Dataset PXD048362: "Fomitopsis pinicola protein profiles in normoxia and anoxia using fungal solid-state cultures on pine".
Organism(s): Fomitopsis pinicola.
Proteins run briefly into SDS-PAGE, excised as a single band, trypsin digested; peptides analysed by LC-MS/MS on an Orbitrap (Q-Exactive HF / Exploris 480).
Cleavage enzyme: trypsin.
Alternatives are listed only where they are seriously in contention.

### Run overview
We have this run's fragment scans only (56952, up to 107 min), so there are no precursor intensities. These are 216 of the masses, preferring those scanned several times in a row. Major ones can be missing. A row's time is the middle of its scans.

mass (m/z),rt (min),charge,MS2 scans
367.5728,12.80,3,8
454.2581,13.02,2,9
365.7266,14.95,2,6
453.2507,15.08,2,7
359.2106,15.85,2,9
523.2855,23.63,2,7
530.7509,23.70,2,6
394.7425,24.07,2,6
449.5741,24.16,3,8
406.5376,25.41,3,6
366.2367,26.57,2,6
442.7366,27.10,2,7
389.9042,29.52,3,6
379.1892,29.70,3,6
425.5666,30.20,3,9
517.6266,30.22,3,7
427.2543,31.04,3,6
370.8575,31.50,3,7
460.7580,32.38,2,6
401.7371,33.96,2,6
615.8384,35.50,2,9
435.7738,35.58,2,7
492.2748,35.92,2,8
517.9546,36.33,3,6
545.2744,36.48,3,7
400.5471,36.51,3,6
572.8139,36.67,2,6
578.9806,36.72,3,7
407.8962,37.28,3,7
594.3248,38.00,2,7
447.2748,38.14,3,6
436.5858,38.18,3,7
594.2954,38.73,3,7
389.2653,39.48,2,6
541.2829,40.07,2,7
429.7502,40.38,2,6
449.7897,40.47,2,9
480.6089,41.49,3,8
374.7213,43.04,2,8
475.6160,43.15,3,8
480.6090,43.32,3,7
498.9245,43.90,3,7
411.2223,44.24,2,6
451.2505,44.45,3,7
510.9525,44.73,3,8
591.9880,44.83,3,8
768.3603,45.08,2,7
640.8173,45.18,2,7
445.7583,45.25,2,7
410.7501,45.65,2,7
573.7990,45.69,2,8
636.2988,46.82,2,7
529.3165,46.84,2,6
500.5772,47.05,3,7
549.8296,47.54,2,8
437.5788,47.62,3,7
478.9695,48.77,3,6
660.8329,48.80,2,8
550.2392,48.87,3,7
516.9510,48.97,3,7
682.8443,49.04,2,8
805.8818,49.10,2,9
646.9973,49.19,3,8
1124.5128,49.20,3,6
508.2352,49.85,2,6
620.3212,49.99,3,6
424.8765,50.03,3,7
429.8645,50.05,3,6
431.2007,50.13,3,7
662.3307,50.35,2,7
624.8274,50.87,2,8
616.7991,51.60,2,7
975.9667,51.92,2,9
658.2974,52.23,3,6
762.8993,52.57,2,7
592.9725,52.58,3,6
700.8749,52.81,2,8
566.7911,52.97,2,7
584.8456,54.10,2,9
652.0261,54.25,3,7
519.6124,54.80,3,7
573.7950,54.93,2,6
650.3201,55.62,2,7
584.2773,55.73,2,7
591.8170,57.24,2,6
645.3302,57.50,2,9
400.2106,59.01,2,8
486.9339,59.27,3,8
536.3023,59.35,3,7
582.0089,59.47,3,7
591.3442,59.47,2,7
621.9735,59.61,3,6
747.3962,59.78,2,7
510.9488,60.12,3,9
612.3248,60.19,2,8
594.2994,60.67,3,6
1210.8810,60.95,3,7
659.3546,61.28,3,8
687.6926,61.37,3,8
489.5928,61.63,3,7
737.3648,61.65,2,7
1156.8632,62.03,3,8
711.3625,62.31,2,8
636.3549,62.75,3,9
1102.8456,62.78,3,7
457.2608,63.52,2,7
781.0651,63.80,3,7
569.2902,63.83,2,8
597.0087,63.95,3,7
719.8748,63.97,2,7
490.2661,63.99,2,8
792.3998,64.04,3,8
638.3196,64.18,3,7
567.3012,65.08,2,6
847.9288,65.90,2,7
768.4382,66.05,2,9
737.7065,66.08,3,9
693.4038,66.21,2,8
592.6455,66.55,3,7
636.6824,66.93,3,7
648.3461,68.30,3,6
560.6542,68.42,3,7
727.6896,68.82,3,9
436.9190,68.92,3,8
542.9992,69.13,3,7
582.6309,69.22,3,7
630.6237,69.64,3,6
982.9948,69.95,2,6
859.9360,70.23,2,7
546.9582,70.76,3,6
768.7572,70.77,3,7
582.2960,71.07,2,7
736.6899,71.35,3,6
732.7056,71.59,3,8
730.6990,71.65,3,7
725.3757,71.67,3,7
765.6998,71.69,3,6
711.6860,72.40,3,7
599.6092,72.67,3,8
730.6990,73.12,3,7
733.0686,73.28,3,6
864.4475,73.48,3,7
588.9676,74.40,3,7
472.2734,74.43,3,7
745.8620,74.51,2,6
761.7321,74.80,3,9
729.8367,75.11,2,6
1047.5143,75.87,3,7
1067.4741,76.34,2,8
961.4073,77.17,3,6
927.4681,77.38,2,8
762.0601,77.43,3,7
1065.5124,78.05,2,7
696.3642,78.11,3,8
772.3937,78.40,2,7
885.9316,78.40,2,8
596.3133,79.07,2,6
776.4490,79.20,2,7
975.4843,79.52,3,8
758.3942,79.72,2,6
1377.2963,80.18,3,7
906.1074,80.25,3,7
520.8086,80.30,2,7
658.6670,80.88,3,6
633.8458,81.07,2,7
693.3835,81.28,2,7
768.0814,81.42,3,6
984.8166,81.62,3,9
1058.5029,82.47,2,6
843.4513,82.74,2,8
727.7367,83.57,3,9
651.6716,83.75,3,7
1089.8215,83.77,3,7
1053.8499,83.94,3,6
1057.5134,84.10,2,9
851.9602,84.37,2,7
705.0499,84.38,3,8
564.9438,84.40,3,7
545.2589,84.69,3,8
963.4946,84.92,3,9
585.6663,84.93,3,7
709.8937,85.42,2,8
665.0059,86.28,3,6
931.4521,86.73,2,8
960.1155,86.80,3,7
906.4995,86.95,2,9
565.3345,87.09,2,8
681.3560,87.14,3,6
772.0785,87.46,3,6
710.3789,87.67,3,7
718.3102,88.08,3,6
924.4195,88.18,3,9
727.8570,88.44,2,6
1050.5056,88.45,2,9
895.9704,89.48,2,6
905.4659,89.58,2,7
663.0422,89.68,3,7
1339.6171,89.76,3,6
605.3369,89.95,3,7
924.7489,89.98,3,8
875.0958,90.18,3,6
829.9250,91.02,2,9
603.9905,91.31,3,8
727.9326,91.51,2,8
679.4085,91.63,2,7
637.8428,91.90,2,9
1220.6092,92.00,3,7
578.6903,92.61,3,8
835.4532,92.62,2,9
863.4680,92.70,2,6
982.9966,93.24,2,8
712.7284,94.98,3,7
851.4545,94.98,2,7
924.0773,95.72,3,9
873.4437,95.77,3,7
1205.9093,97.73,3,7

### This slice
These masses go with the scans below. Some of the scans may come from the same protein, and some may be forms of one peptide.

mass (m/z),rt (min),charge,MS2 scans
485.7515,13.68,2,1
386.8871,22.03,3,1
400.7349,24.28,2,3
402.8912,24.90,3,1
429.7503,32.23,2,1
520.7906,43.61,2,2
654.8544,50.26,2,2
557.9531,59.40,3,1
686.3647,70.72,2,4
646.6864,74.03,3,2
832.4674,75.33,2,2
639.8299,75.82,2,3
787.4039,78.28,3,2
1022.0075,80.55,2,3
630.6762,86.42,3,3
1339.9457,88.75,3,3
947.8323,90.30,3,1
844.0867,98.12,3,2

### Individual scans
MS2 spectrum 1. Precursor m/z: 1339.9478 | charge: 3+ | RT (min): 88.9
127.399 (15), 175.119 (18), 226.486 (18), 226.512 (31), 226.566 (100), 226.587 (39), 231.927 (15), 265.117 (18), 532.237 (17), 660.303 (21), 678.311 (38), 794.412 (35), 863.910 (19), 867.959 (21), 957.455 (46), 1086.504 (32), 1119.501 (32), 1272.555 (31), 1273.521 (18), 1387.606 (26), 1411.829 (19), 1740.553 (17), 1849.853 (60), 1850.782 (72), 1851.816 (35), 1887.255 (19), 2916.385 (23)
Proposed peptides: unidentified

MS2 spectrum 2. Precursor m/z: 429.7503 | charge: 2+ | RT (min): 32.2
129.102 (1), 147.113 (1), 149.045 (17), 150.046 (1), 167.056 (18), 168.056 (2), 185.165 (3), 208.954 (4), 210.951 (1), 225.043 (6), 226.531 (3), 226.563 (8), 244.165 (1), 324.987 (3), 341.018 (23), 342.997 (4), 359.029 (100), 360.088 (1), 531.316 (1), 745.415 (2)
Proposed peptides:
#1 IDVLSSPK (prob. 90%)
Protein: Heat shock protein 70 (FOMPIDRAFT_1025113, S8DVH0, Fomitopsis schrenkii)
Interpreted peaks: 745.415: y7, 244.165: y2, 531.316: y5, 147.113: y1, 129.102: y1-18

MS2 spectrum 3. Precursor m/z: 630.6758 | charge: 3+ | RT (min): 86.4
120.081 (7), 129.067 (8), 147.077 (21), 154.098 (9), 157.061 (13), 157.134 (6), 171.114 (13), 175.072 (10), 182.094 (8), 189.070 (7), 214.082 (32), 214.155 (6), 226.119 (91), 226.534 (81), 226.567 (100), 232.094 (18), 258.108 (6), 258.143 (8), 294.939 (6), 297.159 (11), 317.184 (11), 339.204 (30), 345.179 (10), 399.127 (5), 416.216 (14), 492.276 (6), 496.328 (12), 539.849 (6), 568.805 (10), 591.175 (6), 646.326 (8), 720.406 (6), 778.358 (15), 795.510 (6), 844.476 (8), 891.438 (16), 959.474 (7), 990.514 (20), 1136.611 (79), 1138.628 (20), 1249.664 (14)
Proposed peptides:
#1 SSGLAPQIPEDLWHLVK (prob. 90%)
Protein: Small ribosomal subunit protein uS15 N-terminal domain-containing protein (FOMPIDRAFT_1022986, S8EG86, Fomitopsis schrenkii)
Interpreted peaks: 1136.611: y9, 214.082: b3-18, 339.204: int(PQI), 147.077: a2, 232.094: b3, 778.358: int(PEDLWH), 416.216: b5, 157.061: b2-18, 496.328: y4, 317.184: a4, 297.159: int(APQ), 345.179: b4, 175.072: b2, 568.805: y9^2

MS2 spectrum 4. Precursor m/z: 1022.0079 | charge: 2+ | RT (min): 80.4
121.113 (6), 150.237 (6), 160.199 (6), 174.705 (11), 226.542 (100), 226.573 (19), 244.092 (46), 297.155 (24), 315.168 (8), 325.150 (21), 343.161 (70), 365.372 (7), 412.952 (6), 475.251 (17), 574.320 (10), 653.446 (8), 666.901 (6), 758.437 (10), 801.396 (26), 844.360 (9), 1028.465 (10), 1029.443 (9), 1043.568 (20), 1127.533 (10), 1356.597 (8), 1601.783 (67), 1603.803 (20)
Proposed peptides: unidentified

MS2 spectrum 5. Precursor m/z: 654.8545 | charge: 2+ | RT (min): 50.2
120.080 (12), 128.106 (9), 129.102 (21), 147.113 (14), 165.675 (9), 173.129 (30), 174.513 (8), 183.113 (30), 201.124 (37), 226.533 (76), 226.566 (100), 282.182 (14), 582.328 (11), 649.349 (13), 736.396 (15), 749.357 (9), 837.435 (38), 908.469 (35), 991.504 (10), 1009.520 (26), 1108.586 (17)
Proposed peptides: no reliable match

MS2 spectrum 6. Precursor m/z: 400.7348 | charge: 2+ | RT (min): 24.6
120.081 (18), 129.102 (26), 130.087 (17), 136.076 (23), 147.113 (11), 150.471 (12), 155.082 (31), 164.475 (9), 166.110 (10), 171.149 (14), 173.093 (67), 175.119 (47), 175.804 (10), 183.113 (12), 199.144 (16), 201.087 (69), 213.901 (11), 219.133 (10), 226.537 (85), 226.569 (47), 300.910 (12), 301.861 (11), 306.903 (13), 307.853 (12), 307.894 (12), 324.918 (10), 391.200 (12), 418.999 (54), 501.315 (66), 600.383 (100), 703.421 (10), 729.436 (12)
Proposed peptides: unidentified

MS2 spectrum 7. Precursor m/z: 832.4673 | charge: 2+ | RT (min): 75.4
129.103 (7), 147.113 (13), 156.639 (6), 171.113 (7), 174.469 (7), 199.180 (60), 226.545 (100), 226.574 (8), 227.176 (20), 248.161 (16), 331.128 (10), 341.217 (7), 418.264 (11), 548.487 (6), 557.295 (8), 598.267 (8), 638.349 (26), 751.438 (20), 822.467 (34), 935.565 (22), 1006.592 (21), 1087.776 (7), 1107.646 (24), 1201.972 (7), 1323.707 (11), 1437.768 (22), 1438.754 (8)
Proposed peptides:
#1 LINDTTAIALGYGITK (prob. 99%)
Protein: Heat shock protein 70 (FOMPIDRAFT_1025113, S8DVH0, Fomitopsis schrenkii)
Interpreted peaks: 199.180: a2, 822.467: y8, 638.349: y6, 1107.646: y11, 935.565: y9, 1437.768: y14, 1006.592: y10, 227.176: b2, 751.438: y7, 248.161: y2, 147.113: y1, 1323.707: y13, 418.264: y4, 331.128: int(NDT), 557.295: b5, 341.217: b3, 129.103: y1-18, 171.113: int(LG)

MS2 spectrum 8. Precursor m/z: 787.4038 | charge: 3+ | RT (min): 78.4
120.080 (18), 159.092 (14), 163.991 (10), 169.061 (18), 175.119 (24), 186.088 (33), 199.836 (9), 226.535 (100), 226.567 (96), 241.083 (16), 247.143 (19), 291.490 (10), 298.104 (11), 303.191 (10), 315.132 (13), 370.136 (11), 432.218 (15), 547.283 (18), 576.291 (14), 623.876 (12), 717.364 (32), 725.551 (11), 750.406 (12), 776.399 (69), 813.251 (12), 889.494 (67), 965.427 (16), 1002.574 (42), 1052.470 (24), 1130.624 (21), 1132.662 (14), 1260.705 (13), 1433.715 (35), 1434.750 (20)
Proposed peptides: no reliable match

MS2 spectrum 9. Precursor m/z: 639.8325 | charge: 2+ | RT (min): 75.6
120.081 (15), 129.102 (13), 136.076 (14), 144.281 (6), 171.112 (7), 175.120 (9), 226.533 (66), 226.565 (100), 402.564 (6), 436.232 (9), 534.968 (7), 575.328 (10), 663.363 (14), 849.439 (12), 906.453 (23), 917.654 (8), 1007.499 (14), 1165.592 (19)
Proposed peptides:
#1 IGTTGWNLFGGR (prob. 99%)
Protein: RING-CH-type domain-containing protein (FOMPIDRAFT_161615, S8E647, Fomitopsis schrenkii)
Interpreted peaks: 906.453: y8, 1165.592: y11, 120.081: Imm-F, 663.363: y6, 1007.499: y9, 849.439: y7, 175.120: y1, 436.232: y4, 171.112: b2

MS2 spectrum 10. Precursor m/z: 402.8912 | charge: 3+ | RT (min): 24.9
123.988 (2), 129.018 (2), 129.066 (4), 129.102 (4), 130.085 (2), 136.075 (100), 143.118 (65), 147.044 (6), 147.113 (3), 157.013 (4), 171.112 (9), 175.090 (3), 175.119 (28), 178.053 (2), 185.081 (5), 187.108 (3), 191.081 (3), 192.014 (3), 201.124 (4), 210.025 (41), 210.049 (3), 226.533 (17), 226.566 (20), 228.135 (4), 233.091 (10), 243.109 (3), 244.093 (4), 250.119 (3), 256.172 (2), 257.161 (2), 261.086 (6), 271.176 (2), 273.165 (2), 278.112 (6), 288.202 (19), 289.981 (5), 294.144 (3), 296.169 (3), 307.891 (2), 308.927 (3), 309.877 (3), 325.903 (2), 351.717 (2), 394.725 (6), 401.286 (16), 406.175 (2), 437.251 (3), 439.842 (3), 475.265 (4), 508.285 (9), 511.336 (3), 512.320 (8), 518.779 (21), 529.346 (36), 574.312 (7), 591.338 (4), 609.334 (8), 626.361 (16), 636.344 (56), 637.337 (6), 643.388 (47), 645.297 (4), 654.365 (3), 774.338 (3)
Proposed peptides:
#1 GISSSALPYRR (prob. 85%)
Protein: Small ribosomal subunit protein uS15 N-terminal domain-containing protein (FOMPIDRAFT_1022986, S8EG86, Fomitopsis schrenkii)
Interpreted peaks: 136.075: Imm-Y, 143.118: a2, 175.119: y1, 518.779: y9^2, 171.112: b2, 574.312: y4-17, 475.265: y8^2, 591.338: y4, 296.169: y4^2

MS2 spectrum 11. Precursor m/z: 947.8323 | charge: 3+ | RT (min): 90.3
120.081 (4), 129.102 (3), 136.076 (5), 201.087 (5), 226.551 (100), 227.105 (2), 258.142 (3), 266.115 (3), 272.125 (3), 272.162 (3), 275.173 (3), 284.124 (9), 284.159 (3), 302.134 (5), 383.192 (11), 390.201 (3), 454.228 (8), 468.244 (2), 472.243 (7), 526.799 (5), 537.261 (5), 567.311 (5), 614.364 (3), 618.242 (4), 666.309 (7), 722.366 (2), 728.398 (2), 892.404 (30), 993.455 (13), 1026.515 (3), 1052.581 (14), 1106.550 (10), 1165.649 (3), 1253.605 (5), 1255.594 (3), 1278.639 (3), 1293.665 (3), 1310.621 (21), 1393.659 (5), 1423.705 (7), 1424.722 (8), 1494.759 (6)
Proposed peptides:
#1 KQPFEIEATYADPSVLPGGINPWIAK (prob. 60%)
Protein: Heat shock protein 70 (FOMPIDRAFT_1025113, S8DVH0, Fomitopsis schrenkii), if the peptide is right
Interpreted peaks: 1052.581: y10, 472.243: b8^2, 136.076: Imm-Y, 1393.659: b12, 526.799: y10^2, 120.081: b2-18^2, 1278.639: b11, 614.364: y5, 129.102: y1-18, 1026.515: b9-18, 728.398: y6
Probable second peptide in the scan: EATVALGFLTPEEFDQK, 2+, precursor 947.98. Ions: 201.087: b2, 302.134: b3, 666.309: y5, 892.404: y7, 993.455: y8, 1253.605: y10, 1310.621: y11, 1423.705: y12

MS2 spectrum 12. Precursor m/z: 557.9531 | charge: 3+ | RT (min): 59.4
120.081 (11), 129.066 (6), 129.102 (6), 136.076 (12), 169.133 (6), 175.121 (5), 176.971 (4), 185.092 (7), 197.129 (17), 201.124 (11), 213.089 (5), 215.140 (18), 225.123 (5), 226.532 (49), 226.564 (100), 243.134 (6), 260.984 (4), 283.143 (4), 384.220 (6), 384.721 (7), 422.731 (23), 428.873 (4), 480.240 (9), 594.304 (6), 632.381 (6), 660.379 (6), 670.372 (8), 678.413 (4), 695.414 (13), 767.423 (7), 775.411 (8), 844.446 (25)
Proposed peptides:
#1 EIELDIDPDDKITR (prob. 90%)
Protein: Ubiquitin (DAEQUDRAFT_744791, A0A165R4K9, Daedalea quercina)
Interpreted peaks: 844.446: y7, 422.731: y7^2, 215.140: a2, 480.240: y8^2, 243.134: b2, 594.304: y10^2, 632.381: y5, 175.121: y1, 225.123: b2-18

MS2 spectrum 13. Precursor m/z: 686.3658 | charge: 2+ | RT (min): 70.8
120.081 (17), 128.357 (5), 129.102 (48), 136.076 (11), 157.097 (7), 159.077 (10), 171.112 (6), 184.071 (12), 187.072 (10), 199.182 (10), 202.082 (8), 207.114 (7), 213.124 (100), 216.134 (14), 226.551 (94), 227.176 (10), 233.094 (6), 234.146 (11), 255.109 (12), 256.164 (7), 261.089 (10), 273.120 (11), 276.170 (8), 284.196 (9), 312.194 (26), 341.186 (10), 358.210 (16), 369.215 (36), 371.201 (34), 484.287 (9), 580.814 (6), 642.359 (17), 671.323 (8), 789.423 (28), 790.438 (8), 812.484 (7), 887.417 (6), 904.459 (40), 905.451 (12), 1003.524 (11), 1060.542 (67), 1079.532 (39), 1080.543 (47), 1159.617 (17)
Proposed peptides:
#1 [Acetyl]-AVVGVDFGTLHSK (prob. 99%)
Protein: Heat shock protein 70 (FOMPIDRAFT_1025113, S8DVH0, Fomitopsis schrenkii)
Interpreted peaks: 213.124: b2, 1060.542: y10, 129.102: y1-18, 904.459: y8, 369.215: b4, 371.201: y3, 789.423: y7, 312.194: b3, 120.081: Imm-F, 642.359: y6, 1159.617: y11, 216.134: y2-18, 234.146: y2, 1003.524: y9, 159.077: int(GT), 284.196: a3, 484.287: y4, 256.164: int(VVG), 157.097: int(VG), 887.417: y8-17

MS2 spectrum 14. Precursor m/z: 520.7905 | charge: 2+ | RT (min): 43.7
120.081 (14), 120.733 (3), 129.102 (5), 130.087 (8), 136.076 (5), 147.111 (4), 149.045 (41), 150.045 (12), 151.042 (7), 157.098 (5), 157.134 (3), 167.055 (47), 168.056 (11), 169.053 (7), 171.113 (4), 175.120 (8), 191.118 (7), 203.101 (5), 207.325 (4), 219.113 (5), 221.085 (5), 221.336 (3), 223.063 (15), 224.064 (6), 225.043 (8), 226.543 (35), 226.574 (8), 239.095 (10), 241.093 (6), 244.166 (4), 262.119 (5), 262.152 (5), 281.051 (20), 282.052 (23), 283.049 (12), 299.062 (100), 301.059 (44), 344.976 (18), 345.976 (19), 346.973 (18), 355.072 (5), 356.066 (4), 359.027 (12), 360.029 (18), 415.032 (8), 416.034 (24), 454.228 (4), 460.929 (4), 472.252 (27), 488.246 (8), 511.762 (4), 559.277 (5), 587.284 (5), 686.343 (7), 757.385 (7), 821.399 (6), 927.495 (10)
Proposed peptides:
#1 IGLAVDPAER (prob. 90%)
Protein: RING-CH-type domain-containing protein (FOMPIDRAFT_161615, S8E647, Fomitopsis schrenkii)
Interpreted peaks: 472.252: y4, 927.495: y9, 175.120: y1, 757.385: y7, 686.343: y6, 587.284: y5, 171.113: b2

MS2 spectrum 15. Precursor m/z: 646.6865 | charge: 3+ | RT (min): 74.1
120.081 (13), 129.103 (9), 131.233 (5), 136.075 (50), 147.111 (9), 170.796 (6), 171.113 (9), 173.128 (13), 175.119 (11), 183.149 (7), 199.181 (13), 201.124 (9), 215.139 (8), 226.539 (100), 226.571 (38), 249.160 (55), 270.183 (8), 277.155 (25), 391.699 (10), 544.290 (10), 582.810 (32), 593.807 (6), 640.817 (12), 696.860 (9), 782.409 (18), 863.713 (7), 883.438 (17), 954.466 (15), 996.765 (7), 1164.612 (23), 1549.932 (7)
Proposed peptides:
#1 YLVGLLDPLATHTSPGGAR (prob. 90%)
Protein: DUF2264 domain-containing protein (FOMPIDRAFT_1061956, S8E1K3, Fomitopsis schrenkii)
Interpreted peaks: 249.160: a2, 136.075: Imm-Y, 582.810: y12^2, 277.155: b2, 1164.612: y12, 883.438: y9, 954.466: y10, 175.119: y1, 391.699: y8^2, 171.113: int(GL), 696.860: y14^2, 270.183: int(LVG)

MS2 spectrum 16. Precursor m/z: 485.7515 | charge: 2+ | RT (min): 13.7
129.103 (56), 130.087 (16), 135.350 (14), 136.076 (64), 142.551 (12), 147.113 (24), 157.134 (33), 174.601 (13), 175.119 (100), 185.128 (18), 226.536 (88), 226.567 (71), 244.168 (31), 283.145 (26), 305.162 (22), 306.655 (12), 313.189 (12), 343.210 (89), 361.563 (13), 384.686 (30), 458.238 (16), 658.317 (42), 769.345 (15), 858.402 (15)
Proposed peptides:
#1 LAQAEDPAR (prob. 99%)
Protein: DUF2264 domain-containing protein (FOMPIDRAFT_1061956, S8E1K3, Fomitopsis schrenkii)
Interpreted peaks: 175.119: y1, 343.210: y3, 658.317: y6, 157.134: a2, 384.686: y7-18^2, 185.128: b2, 458.238: y4, 769.345: y7-17, 313.189: b3

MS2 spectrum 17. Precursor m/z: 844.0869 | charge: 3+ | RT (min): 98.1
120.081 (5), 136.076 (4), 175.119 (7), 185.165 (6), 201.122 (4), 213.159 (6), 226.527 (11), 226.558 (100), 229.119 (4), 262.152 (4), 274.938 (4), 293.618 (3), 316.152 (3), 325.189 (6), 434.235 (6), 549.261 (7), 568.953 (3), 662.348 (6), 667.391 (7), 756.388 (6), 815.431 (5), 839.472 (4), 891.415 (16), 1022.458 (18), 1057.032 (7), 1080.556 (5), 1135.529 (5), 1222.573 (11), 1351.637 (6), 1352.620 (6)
Proposed peptides:
#1 VLSANAEAPLNVESIMNDIDATSR (prob. 99%)
Protein: Heat shock protein 70 (FOMPIDRAFT_1025113, S8DVH0, Fomitopsis schrenkii)
Interpreted peaks: 1022.458: y9, 891.415: y8, 1222.573: y11, 549.261: y5, 175.119: y1, 213.159: b2, 756.388: b8, 185.165: a2, 325.189: int(PLN), 434.235: y4, 662.348: y6, 1080.556: b11, 1135.529: y10, 262.152: y2, 316.152: int(VES)

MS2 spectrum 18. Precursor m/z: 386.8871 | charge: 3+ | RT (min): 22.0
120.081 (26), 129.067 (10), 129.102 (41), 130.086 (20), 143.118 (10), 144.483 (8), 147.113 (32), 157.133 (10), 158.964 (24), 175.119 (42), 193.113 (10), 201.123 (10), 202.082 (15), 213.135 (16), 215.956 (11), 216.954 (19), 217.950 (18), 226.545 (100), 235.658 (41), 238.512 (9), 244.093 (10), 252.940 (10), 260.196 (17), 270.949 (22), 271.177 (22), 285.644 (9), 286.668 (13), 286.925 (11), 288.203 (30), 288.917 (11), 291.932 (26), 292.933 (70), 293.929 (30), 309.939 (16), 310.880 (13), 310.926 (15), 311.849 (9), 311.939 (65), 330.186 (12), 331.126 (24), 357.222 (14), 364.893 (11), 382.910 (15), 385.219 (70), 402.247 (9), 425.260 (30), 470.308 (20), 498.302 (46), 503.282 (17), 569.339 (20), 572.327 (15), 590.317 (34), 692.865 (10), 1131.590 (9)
Proposed peptides:
#1 LRDIASNELK (prob. 99%)
Protein: Heat shock protein 70 (FOMPIDRAFT_1025113, S8DVH0, Fomitopsis schrenkii)
Interpreted peaks: 385.219: b3, 498.302: b4, 129.102: y1-18, 590.317: y5, 147.113: y1, 331.126: int(SNE), 130.086: y1-17, 569.339: b5, 470.308: a4, 260.196: y2, 503.282: y4, 357.222: a3, 193.113: b3^2

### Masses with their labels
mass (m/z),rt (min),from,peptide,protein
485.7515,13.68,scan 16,LAQAEDPAR,DUF2264 domain-containing protein (S8E1K3)
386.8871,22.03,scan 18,LRDIASNELK,Heat shock protein 70 (S8DVH0)
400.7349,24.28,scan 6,no label,-
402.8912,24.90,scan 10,GISSSALPYRR,Small ribosomal subunit protein uS15 N-terminal domain-containing protein (S8EG86)
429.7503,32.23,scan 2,IDVLSSPK,Heat shock protein 70 (S8DVH0)
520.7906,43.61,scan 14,IGLAVDPAER,RING-CH-type domain-containing protein (S8E647)
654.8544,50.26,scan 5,no label,-
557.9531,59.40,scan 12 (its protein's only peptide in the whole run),EIELDIDPDDKITR,Ubiquitin (A0A165R4K9) (rests on one peptide)
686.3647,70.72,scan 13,[Acetyl]-AVVGVDFGTLHSK,Heat shock protein 70 (S8DVH0)
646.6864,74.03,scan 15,YLVGLLDPLATHTSPGGAR,DUF2264 domain-containing protein (S8E1K3)
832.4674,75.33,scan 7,LINDTTAIALGYGITK,Heat shock protein 70 (S8DVH0)
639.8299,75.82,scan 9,IGTTGWNLFGGR,RING-CH-type domain-containing protein (S8E647)
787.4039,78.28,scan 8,no label,-
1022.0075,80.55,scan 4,no label,-
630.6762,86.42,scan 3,SSGLAPQIPEDLWHLVK,Small ribosomal subunit protein uS15 N-terminal domain-containing protein (S8EG86)
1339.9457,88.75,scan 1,no label,-
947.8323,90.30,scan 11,KQPFEIEATYADPSVLPGGINPWIAK (uncertain),"Heat shock protein 70 (S8DVH0), if the peptide is right"
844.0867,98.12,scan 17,VLSANAEAPLNVESIMNDIDATSR,Heat shock protein 70 (S8DVH0)

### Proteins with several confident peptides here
- Scans 2, 7, 13, 17 and 18: 5 peptides of Heat shock protein 70 (FOMPIDRAFT_1025113, S8DVH0, Fomitopsis schrenkii). These scans cover residues 2-14, 125-134, 170-185, 253-260 and 275-298 of its 782 residues. Scan 11 may belong here too.
- Scans 3 and 10: 2 peptides of Small ribosomal subunit protein uS15 N-terminal domain-containing protein (FOMPIDRAFT_1022986, S8EG86, Fomitopsis schrenkii). These scans cover residues 10-20 and 77-93 of its 151 residues.
- Scans 9 and 14: 2 peptides of RING-CH-type domain-containing protein (FOMPIDRAFT_161615, S8E647, Fomitopsis schrenkii). These scans cover residues 213-224 and 296-305 of its 547 residues.
- Scans 15 and 16: 2 peptides of DUF2264 domain-containing protein (FOMPIDRAFT_1061956, S8E1K3, Fomitopsis schrenkii). These scans cover residues 24-42 and 227-235 of its 640 residues.